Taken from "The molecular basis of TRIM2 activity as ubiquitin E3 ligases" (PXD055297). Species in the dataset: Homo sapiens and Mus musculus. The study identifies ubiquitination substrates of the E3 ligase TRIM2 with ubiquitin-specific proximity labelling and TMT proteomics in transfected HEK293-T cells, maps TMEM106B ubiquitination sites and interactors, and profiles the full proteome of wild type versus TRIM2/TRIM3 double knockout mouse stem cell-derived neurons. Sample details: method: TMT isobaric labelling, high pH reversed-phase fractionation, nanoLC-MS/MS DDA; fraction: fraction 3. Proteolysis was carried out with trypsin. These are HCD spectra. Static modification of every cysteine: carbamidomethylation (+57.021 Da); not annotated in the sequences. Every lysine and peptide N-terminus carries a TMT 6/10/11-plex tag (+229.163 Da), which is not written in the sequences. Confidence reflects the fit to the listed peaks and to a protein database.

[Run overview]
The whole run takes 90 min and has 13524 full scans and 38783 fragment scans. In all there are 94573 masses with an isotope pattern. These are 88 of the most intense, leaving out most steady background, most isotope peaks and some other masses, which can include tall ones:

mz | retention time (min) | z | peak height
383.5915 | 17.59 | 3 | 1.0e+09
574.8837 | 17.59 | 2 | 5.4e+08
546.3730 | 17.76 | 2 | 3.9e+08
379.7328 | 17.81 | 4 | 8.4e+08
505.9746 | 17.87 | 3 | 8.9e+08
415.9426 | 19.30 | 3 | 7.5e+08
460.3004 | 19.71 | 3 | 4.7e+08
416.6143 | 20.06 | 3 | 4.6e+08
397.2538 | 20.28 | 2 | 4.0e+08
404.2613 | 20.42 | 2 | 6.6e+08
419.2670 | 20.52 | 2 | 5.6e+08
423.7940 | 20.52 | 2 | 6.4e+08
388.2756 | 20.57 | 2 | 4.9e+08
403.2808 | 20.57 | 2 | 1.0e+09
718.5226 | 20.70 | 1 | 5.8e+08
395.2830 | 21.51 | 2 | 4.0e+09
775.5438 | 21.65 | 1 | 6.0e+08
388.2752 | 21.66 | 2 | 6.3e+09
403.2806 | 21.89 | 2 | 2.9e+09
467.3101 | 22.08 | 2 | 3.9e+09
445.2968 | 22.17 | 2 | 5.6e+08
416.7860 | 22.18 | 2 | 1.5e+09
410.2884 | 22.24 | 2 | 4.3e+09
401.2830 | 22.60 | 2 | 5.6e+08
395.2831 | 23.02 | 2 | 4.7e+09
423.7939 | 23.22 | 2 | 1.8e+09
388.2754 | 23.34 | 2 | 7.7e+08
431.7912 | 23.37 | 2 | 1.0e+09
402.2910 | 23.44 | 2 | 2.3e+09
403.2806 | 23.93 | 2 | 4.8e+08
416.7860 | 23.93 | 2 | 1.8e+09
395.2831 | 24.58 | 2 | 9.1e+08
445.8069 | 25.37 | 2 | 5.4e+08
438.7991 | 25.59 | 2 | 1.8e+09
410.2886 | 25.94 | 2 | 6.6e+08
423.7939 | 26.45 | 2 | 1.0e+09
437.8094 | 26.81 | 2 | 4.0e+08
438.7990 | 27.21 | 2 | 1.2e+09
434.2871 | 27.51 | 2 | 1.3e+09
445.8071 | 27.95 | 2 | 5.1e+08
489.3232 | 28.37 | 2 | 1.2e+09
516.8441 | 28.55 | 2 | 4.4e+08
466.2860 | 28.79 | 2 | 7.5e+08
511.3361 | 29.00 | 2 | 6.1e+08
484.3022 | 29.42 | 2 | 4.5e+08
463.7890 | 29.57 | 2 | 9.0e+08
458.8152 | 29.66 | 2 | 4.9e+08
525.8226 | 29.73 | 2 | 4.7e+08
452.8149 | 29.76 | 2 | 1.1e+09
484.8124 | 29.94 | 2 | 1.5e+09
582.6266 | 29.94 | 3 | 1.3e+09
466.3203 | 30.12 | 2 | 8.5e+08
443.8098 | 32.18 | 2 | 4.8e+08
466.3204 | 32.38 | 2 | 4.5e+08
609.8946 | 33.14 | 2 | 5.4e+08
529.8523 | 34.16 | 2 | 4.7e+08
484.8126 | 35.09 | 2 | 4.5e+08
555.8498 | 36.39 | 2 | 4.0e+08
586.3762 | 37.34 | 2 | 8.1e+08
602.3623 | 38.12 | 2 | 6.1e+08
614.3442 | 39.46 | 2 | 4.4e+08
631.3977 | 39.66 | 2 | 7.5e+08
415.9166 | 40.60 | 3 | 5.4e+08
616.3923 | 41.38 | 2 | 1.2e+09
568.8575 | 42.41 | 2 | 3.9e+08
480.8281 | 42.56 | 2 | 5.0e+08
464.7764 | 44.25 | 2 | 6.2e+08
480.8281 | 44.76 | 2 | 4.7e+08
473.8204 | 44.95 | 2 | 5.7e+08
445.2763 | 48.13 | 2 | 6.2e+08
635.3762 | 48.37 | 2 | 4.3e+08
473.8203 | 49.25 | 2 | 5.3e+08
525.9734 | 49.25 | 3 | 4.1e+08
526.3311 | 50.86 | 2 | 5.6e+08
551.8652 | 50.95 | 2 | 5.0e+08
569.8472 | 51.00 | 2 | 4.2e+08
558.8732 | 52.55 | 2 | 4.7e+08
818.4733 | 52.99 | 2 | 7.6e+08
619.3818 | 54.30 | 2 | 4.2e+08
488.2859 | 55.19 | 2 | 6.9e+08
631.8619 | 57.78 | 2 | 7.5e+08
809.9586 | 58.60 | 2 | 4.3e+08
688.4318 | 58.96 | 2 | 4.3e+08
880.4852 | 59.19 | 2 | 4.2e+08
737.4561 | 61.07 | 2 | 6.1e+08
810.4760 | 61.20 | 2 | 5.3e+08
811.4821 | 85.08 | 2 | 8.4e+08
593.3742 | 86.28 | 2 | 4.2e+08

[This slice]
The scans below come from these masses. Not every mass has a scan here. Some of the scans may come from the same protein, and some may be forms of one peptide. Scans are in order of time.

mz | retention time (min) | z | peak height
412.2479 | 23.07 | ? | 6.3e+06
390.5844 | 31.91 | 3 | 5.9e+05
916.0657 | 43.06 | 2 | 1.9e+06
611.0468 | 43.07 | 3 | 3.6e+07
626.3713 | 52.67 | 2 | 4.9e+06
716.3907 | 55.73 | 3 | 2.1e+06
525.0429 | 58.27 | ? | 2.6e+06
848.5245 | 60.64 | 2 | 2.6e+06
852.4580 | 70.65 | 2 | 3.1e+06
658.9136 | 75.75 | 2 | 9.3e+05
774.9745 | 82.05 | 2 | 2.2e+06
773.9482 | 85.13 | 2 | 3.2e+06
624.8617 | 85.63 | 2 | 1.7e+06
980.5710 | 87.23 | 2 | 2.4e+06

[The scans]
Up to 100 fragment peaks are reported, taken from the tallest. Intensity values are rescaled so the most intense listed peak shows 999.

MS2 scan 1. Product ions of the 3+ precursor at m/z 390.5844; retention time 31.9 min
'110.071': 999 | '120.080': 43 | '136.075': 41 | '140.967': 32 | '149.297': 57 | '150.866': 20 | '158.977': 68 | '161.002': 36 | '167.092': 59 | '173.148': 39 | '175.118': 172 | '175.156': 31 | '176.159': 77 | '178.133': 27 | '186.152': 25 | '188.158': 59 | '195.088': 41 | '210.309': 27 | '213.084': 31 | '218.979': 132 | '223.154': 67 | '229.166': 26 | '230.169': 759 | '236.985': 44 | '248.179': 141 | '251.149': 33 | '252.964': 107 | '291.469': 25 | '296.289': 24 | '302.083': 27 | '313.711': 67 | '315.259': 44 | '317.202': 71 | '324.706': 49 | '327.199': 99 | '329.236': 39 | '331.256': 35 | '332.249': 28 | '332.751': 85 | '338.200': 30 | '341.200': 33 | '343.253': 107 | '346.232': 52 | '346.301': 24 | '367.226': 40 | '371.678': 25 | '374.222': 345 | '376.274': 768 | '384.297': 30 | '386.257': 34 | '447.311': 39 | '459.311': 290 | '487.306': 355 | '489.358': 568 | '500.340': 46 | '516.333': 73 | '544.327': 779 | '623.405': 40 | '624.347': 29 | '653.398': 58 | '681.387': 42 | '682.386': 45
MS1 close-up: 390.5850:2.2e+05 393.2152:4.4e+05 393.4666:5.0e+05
Peptide: SGLGHLK
Match confidence: 0.98
Competing matches: nothing close
Protein: Putative Polycomb group protein ASXL3 (Asxl3, Q8C4A5)
Fragment matches: {"imm(H)": 110.071, "GH-28 internal": 167.092, "GH internal": 195.088, "HL-28 internal": 223.154, "cleaved tag": 230.169, "HL internal": 251.149, "y3^2": 313.711, "b1": 317.202, "b5^2": 341.200, "a2": 346.232, "b2": 374.222, "y1": 376.274, "a3": 459.311, "b3": 487.306, "y2": 489.358, "a4": 516.333, "b4": 544.327, "b5": 681.387}

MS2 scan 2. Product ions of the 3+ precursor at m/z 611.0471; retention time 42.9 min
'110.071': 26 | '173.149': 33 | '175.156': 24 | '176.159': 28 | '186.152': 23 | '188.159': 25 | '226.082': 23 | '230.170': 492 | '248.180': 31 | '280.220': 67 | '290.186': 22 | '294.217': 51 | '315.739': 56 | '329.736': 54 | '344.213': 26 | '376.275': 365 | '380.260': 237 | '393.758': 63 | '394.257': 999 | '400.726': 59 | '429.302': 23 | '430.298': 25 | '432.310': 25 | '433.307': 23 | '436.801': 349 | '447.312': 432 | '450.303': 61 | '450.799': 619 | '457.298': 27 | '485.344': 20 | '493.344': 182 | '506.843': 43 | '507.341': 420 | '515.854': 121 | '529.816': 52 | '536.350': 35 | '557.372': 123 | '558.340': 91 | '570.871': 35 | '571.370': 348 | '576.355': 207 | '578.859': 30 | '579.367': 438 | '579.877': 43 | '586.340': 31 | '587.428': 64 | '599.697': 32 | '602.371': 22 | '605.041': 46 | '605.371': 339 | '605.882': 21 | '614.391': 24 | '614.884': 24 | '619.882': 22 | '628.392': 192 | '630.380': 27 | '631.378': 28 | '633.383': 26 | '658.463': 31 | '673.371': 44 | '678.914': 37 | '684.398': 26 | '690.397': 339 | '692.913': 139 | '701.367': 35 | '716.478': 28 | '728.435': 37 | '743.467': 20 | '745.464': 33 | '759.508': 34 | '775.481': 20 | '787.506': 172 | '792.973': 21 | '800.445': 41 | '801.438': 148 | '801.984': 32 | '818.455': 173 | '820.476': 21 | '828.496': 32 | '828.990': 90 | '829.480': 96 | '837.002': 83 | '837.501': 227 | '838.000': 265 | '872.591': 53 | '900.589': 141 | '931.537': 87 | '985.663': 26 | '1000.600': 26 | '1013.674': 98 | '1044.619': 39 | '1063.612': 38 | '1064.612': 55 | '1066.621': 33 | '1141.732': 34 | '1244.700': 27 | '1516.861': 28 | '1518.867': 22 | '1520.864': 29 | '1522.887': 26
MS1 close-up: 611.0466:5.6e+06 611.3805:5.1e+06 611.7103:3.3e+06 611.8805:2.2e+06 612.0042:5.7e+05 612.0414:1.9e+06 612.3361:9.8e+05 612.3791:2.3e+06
Peptide: KAELLQNEAK
Match confidence: 0.99
Competing matches: nothing close
Protein: Laminin subunit beta-1 (Lamb1, P02469)
Fragment matches: {"cleaved tag": 230.170, "b1^2": 294.217, "b2^2": 329.736, "y1": 376.275, "b3^2": 394.257, "y5-18^2": 400.726, "y2-18": 429.302, "y2": 447.312, "b4^2": 450.799, "b5^2": 507.341, "y3-18": 558.340, "b6^2": 571.370, "y3": 576.355, "b1": 587.428, "p-18^3": 605.041, "p-17^3": 605.371, "b7-17^2": 619.882, "b7^2": 628.392, "b2": 658.463, "y4-17": 673.371, "b8-17^2": 684.398, "y4": 690.397, "b8^2": 692.913, "b9^2": 728.435, "a3": 759.508, "b3": 787.506, "y5-18": 800.445, "y5": 818.455, "a4": 872.591, "b4": 900.589, "y6": 931.537, "b5": 1013.674, "y7": 1044.619, "b6": 1141.732, "y9": 1244.700}

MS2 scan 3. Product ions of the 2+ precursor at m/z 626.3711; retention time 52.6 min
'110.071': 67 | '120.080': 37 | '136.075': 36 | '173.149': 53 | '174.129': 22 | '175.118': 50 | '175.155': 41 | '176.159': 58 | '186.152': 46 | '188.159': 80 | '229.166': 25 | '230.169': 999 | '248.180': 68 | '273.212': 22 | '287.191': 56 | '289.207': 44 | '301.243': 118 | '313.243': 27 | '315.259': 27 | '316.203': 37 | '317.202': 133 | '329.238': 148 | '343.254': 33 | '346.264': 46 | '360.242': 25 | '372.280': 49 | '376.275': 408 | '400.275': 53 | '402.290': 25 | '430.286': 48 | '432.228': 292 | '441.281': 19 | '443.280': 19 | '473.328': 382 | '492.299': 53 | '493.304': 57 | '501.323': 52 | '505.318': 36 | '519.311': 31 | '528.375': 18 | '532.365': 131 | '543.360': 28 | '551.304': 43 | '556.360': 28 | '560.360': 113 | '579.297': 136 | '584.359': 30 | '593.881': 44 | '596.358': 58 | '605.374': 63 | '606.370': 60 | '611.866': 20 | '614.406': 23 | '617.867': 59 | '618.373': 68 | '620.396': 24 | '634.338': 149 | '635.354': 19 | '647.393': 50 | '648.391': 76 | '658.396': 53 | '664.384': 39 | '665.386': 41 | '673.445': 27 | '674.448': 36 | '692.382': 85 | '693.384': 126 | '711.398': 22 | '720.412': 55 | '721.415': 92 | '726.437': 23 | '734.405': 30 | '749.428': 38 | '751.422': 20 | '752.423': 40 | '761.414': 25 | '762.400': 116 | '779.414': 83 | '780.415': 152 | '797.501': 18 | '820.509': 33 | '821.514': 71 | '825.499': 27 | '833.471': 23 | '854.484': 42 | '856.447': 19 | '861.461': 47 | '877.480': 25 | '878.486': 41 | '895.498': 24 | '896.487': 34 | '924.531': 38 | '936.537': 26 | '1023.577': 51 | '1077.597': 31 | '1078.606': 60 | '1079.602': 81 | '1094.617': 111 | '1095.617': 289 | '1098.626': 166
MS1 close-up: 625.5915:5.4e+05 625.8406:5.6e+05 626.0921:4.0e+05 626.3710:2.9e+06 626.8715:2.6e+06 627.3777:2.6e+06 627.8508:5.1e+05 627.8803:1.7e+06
Peptide: SDFLSPK
Match confidence: 0.99
Competing matches: nothing close
Protein: DNA/RNA-binding protein KIN17 (Kin, Q8K339)
Fragment matches: {"imm(F)": 120.080, "cleaved tag": 230.169, "a1": 289.207, "b1": 317.202, "y1": 376.275, "b2": 432.228, "y2": 473.328, "a3": 551.304, "y3": 560.360, "b3": 579.297, "a4": 664.384, "y4": 673.445, "b4": 692.382, "a5": 751.422, "b5": 779.414, "y5": 820.509}

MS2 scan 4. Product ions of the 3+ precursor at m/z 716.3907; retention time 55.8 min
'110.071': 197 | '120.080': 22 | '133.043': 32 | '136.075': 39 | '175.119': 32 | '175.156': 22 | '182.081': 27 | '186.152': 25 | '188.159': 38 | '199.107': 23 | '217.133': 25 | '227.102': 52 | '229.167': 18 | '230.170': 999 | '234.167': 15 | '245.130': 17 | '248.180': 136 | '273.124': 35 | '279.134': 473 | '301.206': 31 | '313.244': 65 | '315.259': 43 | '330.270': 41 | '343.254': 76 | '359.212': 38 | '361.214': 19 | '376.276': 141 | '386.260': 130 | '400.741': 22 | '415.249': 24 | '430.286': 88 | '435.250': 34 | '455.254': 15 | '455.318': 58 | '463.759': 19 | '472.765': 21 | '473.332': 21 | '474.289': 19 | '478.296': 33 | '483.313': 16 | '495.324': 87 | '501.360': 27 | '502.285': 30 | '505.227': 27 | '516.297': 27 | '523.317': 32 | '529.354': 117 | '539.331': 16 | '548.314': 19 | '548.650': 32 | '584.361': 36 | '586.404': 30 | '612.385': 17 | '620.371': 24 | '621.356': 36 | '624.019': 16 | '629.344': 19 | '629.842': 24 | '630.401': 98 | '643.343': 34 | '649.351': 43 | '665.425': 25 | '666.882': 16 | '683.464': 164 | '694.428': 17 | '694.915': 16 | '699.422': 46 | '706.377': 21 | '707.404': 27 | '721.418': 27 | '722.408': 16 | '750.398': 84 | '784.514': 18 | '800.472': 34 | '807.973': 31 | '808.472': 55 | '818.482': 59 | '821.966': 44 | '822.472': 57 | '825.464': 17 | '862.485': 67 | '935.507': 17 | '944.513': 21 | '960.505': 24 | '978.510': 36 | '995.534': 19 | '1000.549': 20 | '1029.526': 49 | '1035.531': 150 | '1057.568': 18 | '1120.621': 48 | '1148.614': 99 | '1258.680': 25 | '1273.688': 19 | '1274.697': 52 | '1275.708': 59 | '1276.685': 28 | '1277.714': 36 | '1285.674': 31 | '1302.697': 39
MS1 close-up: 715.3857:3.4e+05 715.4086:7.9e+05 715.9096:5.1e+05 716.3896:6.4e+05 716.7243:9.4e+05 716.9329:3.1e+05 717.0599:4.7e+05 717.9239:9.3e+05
Peptide: LSVTSTCGLHKPEPY
Match confidence: 0.99
Competing matches: nothing close
Protein: Laminin subunit beta-1 (Lamb1, P02469)
Fragment matches: {"imm(H)": 110.071, "imm(C(cam))": 133.043, "imm(Y)": 136.075, "y1": 182.081, "cleaved tag": 230.170, "y2": 279.134, "a1": 315.259, "b1": 343.254, "b2": 430.286, "a3": 501.360, "y4": 505.227, "b3": 529.354, "KPE internal": 584.361, "b4-18": 612.385, "b4": 630.401, "b10^2": 643.343, "GLHK internal": 665.425, "b5-18": 699.422, "HKPE internal": 721.418, "b6-18": 800.472, "b6": 818.482, "b11^2": 821.966, "b11^2 isotope": 822.472, "y5": 862.485, "b7-18": 960.505, "b7": 978.510, "b8": 1035.531, "a9": 1120.621, "b9": 1148.614, "b10": 1285.674}

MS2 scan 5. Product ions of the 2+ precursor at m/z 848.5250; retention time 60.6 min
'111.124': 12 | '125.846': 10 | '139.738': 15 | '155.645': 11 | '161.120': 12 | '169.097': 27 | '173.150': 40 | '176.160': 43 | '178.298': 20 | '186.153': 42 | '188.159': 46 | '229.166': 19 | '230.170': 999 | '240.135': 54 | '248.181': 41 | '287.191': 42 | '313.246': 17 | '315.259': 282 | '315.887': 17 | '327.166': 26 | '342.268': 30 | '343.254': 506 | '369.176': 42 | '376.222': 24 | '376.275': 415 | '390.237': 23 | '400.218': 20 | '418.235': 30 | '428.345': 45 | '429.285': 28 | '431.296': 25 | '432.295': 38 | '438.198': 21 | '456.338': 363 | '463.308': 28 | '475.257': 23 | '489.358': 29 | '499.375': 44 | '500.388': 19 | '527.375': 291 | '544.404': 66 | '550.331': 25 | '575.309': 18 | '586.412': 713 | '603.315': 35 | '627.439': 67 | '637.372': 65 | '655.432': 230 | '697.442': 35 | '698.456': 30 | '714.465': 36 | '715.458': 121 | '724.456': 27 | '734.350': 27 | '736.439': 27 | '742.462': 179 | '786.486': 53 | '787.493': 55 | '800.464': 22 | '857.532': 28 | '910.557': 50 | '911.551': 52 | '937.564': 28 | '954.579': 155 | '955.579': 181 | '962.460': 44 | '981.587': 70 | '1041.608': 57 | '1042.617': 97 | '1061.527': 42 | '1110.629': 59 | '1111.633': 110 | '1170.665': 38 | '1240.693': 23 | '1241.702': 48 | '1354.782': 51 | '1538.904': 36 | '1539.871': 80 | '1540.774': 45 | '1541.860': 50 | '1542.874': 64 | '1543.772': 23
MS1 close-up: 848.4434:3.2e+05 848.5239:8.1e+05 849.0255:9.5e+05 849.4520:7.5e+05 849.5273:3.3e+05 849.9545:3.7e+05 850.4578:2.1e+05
Peptide: ILAQSPAAEPLK
Match confidence: 0.99
Competing matches: nothing close
Protein: Laminin subunit beta-1 (Lamb1, P02469)
Fragment matches: {"PA internal": 169.097, "cleaved tag": 230.170, "PAA internal": 240.135, "a1": 315.259, "SPAA internal": 327.166, "b1": 343.254, "PAAE internal": 369.176, "y1": 376.275, "LAQS internal": 400.218, "a2": 428.345, "b2": 456.338, "y2": 489.358, "a3": 499.375, "b3": 527.375, "y3": 586.412, "a4": 627.439, "b4": 655.432, "y4-18": 697.442, "a5": 714.465, "y4": 715.458, "b5-18": 724.456, "b5": 742.462, "y5": 786.486, "y6": 857.532, "b7": 910.557, "y7-17": 937.564, "y7": 954.579, "y7 isotope": 955.579, "b8": 981.587, "y8": 1041.608, "b9": 1110.629, "y10": 1240.693}

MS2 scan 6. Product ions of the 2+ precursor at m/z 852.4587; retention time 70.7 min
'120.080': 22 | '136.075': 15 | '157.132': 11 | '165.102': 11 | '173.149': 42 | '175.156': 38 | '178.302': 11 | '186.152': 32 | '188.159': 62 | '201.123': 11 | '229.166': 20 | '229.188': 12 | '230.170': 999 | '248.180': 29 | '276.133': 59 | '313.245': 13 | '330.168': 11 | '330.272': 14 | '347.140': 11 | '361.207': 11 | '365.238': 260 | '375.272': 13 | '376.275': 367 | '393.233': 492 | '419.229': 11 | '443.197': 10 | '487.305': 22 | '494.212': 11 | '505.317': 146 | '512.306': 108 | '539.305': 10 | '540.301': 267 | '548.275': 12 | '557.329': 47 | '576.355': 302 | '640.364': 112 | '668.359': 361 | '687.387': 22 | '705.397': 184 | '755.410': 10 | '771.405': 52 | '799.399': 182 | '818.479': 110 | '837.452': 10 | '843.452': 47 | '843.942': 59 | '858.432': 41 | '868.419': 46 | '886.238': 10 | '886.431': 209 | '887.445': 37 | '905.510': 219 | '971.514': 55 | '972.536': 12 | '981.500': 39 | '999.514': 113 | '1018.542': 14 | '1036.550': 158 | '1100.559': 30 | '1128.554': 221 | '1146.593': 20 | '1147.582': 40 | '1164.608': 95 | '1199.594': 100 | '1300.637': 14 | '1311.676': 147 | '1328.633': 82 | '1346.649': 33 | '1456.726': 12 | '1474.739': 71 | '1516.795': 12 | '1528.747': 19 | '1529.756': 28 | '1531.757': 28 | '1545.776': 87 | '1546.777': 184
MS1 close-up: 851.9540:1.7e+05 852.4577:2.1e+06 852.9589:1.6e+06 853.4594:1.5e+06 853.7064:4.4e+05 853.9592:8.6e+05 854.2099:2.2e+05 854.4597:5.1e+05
Peptide: YFQMSLEAEK
Match confidence: 0.99
Competing matches: nothing close
Protein: Laminin subunit beta-1 (Lamb1, P02469)
Fragment matches: {"imm(F)": 120.080, "imm(Y)": 136.075, "SL internal": 201.123, "cleaved tag": 230.170, "FQ internal": 276.133, "QMS internal": 347.140, "a1": 365.238, "y1": 376.275, "b1": 393.233, "y2-18": 487.305, "y2": 505.317, "a2": 512.306, "b2": 540.301, "y3": 576.355, "a3": 640.364, "b3": 668.359, "y4-18": 687.387, "y4": 705.397, "a4": 771.405, "b4": 799.399, "y5": 818.479, "p-18^2": 843.452, "p-17^2": 843.942, "a5": 858.432, "b5-18": 868.419, "b5": 886.431, "y6": 905.510, "a6": 971.514, "b6-18": 981.500, "b6": 999.514, "y7-18": 1018.542, "y7": 1036.550, "a7": 1100.559, "b7": 1128.554, "y8-18": 1146.593, "y8-17": 1147.582, "y8": 1164.608, "b8": 1199.594, "a9": 1300.637, "y9": 1311.676, "b9": 1328.633}

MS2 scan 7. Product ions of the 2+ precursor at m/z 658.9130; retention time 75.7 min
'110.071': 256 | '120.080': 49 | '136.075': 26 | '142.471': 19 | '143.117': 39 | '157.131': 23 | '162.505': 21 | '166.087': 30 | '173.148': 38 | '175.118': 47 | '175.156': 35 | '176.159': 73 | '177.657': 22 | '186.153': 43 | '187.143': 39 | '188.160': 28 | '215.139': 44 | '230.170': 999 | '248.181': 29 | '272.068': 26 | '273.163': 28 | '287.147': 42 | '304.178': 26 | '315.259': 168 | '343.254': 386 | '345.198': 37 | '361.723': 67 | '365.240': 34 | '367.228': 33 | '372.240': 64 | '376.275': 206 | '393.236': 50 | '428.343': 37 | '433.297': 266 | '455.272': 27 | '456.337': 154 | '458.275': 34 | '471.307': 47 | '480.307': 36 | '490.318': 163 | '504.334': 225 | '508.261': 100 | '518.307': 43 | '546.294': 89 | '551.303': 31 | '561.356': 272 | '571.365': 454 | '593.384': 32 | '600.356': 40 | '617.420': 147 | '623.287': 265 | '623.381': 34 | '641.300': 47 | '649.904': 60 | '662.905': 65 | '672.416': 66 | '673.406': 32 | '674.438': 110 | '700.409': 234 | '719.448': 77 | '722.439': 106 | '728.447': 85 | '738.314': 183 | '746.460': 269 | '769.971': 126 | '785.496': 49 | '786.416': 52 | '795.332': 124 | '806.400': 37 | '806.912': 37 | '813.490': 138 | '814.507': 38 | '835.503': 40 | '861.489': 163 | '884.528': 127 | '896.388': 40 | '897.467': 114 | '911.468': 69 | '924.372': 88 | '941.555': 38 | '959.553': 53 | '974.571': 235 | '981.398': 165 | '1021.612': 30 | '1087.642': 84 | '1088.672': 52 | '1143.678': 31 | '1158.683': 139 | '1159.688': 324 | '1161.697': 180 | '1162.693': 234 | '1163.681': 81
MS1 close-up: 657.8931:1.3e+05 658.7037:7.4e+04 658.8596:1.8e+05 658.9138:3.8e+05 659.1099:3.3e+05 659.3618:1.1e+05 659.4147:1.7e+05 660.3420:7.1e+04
Peptide: LLDELAGK
Match confidence: 0.99
Competing matches: nothing close
Protein: Laminin subunit beta-1 (Lamb1, P02469)
Fragment matches: {"cleaved tag": 230.170, "a1": 315.259, "b1": 343.254, "y1": 376.275, "a2": 428.343, "y2": 433.297, "b2": 456.337, "y3": 504.334, "b3": 571.365, "y4": 617.420, "p-18^2": 649.904, "a4": 672.416, "b4": 700.409, "y5-18": 728.447, "y5": 746.460, "a5": 785.496, "b5": 813.490, "y6": 861.489, "b6": 884.528, "b7": 941.555, "y7": 974.571}

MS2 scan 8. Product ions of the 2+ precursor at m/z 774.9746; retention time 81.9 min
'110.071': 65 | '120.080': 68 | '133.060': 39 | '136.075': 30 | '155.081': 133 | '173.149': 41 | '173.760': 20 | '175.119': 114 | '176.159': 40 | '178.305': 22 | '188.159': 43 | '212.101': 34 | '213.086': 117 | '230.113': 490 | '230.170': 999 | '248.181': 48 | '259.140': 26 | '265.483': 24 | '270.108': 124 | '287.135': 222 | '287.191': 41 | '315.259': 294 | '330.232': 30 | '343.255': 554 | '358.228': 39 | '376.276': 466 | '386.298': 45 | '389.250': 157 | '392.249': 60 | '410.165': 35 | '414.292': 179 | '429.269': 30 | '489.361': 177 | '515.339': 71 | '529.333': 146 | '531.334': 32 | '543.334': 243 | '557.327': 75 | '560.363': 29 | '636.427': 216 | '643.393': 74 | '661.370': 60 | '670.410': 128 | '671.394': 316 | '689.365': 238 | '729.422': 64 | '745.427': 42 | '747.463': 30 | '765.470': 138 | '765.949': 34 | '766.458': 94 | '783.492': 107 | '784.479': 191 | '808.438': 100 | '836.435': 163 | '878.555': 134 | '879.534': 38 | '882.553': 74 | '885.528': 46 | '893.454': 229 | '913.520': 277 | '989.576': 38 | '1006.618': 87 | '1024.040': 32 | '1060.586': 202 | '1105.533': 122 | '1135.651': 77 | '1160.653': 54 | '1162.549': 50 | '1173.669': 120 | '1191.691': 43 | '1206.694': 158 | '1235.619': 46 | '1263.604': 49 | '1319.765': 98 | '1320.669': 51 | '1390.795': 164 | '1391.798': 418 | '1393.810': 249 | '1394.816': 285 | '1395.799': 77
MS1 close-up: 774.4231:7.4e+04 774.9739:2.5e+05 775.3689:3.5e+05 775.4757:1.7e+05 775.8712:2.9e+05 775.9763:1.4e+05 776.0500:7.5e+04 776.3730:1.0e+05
Peptide: LAEQLEFIK
Match confidence: 0.99
Competing matches: nothing close
Protein: Laminin subunit beta-1 (Lamb1, P02469)
Fragment matches: {"imm(F)": 120.080, "cleaved tag": 230.170, "a1": 315.259, "b1": 343.255, "y1": 376.276, "a2": 386.298, "b2": 414.292, "y2": 489.361, "a3": 515.339, "b3": 543.334, "y3": 636.427, "a4": 643.393, "b4": 671.394, "y4-18": 747.463, "y4": 765.470, "p-17^2": 766.458, "b5": 784.479, "y5": 878.555, "a6": 885.528, "b6": 913.520, "y6": 1006.618, "b7": 1060.586, "y7": 1135.651, "b8": 1173.669, "y8": 1206.694}

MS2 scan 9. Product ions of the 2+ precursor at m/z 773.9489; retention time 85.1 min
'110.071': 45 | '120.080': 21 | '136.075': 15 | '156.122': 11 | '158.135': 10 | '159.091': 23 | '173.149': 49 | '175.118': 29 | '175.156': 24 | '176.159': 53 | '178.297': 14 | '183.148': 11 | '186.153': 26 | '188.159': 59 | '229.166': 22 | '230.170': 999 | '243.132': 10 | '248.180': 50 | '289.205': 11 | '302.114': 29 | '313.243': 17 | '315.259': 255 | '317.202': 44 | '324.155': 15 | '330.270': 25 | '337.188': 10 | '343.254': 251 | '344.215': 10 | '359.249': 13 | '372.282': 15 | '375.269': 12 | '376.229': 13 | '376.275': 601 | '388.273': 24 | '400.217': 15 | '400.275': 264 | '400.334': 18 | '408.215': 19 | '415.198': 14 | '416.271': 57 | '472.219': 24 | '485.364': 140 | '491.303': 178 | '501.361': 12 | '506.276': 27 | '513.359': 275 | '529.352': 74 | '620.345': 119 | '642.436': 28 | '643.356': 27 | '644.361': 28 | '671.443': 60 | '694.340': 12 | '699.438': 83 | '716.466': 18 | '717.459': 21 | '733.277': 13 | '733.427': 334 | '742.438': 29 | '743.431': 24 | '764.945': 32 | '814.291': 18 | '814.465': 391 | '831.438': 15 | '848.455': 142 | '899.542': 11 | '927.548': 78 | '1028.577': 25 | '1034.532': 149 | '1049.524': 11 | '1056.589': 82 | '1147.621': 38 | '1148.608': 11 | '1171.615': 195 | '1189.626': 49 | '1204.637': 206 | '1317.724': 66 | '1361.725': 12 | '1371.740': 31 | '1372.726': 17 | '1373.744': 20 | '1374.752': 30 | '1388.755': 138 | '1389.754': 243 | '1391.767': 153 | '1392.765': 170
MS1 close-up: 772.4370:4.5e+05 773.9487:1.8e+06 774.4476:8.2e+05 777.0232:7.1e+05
Peptide: IGLWDLEDK
Match confidence: 0.99
Competing matches: nothing close
Protein: WD repeat-containing protein 36 (WDR36, Q8NI36, Homo sapiens)
Fragment matches: {"imm(W)": 159.091, "cleaved tag": 230.170, "LE internal": 243.132, "WD internal": 302.114, "a1": 315.259, "b1": 343.254, "y1-17": 359.249, "a2": 372.282, "y1": 376.275, "b2": 400.275, "LWD internal": 415.198, "GLWD internal": 472.219, "a3": 485.364, "y2": 491.303, "b3": 513.359, "y3": 620.345, "a4": 671.443, "b4": 699.438, "y4": 733.427, "p-18^2": 764.945, "b5": 814.465, "y5": 848.455, "b6": 927.548, "y6": 1034.532, "b7": 1056.589, "y7": 1147.621, "b8": 1171.615, "y8": 1204.637}

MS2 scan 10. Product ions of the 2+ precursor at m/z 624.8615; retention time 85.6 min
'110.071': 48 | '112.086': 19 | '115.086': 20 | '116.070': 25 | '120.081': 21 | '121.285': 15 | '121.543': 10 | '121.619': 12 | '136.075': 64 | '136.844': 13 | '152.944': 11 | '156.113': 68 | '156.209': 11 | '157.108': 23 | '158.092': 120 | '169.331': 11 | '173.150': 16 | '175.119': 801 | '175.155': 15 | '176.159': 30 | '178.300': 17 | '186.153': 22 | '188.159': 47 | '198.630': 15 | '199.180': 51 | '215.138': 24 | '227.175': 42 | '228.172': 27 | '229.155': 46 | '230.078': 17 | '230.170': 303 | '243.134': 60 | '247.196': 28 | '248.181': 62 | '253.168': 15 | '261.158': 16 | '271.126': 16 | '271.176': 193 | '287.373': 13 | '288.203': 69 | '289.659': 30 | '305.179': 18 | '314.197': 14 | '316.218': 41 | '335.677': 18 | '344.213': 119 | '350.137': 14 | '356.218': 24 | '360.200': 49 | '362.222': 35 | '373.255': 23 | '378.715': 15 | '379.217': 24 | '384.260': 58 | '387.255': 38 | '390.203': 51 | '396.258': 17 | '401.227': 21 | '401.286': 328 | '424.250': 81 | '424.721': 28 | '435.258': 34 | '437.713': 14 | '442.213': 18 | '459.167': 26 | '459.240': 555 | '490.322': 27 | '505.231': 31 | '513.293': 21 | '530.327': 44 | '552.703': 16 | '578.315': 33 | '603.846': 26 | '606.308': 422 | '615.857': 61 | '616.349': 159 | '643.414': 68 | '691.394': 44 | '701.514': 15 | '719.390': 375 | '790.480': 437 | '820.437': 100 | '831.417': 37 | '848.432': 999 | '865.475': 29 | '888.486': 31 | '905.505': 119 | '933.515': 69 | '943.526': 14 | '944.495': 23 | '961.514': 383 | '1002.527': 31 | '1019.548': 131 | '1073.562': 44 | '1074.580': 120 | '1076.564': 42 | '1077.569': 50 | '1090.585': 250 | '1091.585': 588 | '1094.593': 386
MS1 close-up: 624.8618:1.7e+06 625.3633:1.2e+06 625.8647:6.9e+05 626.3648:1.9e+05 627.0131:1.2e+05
Peptide: NDFLELLR
Match confidence: 0.99
Competing matches: nothing close
Protein: DNA/RNA-binding protein KIN17 (Kin, Q8K339)
Fragment matches: {"imm(R-17)": 112.086, "imm(F)": 120.081, "y1-18": 157.108, "y1-17": 158.092, "y1": 175.119, "LL-28 internal": 199.180, "LE-28 internal": 215.138, "LL internal": 227.175, "cleaved tag": 230.170, "LE internal": 243.134, "FL internal": 261.158, "y2-17": 271.176, "y2": 288.203, "a1": 316.218, "b1": 344.213, "LEL internal": 356.218, "y3-17": 384.260, "FLE internal": 390.203, "y3": 401.286, "b2-17": 442.213, "b2": 459.240, "DFLE internal": 505.231, "y4": 530.327, "a3": 578.315, "b3": 606.308, "p-18^2": 615.857, "p-17^2": 616.349, "y5": 643.414, "a4": 691.394, "b4": 719.390, "y6": 790.480, "a5": 820.437, "b5": 848.432, "y7-17": 888.486, "y7": 905.505, "b6-17": 944.495, "b6": 961.514}

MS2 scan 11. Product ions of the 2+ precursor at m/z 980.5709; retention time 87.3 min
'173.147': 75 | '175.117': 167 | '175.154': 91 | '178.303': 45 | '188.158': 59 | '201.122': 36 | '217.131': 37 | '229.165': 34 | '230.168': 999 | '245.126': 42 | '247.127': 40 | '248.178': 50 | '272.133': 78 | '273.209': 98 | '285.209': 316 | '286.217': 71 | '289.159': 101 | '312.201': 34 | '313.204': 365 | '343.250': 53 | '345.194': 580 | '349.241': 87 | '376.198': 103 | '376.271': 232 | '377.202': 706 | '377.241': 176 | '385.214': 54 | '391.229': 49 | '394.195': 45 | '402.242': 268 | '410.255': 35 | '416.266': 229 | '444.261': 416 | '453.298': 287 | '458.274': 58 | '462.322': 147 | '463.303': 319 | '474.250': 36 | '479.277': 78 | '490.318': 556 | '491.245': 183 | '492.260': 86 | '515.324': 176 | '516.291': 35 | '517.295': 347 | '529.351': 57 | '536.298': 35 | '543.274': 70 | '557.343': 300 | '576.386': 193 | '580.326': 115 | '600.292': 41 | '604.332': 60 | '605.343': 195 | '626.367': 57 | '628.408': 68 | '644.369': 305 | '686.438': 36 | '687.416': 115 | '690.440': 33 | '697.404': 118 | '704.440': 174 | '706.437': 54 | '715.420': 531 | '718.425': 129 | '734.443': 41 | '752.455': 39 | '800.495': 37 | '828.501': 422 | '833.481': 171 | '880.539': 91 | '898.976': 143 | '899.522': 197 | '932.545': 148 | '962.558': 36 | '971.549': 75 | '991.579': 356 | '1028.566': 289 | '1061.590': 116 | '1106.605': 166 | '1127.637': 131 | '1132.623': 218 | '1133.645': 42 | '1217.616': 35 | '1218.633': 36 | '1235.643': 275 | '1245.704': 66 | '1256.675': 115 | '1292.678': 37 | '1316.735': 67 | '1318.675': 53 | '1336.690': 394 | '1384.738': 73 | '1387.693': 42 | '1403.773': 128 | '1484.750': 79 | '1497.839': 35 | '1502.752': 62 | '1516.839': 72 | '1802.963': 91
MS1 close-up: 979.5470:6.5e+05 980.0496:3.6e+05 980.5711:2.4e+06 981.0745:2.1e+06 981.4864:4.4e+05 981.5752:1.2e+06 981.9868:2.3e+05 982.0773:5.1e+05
Peptide: DVLSALAEVEQLSK
Match confidence: 0.99
Competing matches: nothing close
Protein: Laminin subunit beta-1 (Lamb1, P02469)
Fragment matches: {"cleaved tag": 230.168, "b1": 345.194, "y1": 376.271, "a2": 416.266, "b2": 444.261, "y2": 463.303, "a3": 529.351, "b3": 557.343, "y3": 576.386, "b4-18": 626.367, "b4": 644.369, "y4-18": 686.438, "y4-17": 687.416, "b5-18": 697.404, "y4": 704.440, "b5": 715.420, "a6": 800.495, "b6": 828.501, "y5": 833.481, "b7": 899.522, "y6": 932.545, "p-18^2": 971.549, "b8": 1028.566, "y7": 1061.590, "b9": 1127.637, "y8": 1132.623, "y9": 1245.704, "b10": 1256.675, "y10": 1316.735, "b11": 1384.738, "y11": 1403.773, "b12": 1497.839, "y12": 1516.839}

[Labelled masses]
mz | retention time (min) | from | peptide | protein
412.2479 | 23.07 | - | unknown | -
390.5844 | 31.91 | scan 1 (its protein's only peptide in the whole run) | SGLGHLK | Asxl3 (rests on one peptide)
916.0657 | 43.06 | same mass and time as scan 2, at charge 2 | KAELLQNEAK | Lamb1
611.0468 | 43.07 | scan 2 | KAELLQNEAK | Lamb1
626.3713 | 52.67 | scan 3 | SDFLSPK | Kin
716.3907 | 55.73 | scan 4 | LSVTSTCGLHKPEPY | Lamb1
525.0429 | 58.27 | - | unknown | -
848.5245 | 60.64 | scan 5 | ILAQSPAAEPLK | Lamb1
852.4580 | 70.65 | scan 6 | YFQMSLEAEK | Lamb1
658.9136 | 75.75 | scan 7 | LLDELAGK | Lamb1
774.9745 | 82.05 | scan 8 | LAEQLEFIK | Lamb1
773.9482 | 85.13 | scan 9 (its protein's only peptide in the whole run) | IGLWDLEDK | WDR36 (rests on one peptide)
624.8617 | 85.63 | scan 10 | NDFLELLR | Kin
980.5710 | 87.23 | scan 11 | DVLSALAEVEQLSK | Lamb1

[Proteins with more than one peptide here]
- Scans 2, 4, 5, 6, 7, 8 and 11: 7 peptides of Laminin subunit beta-1 (Lamb1, P02469). These scans cover residues 50-64, 1233-1244, 1302-1310, 1324-1333, 1377-1384, 1450-1463 and 1718-1727 of its 1786 residues.
- Scans 3 and 10: 2 peptides of DNA/RNA-binding protein KIN17 (Kin, Q8K339). These scans cover residues 4-10 and 74-81 of its 391 residues.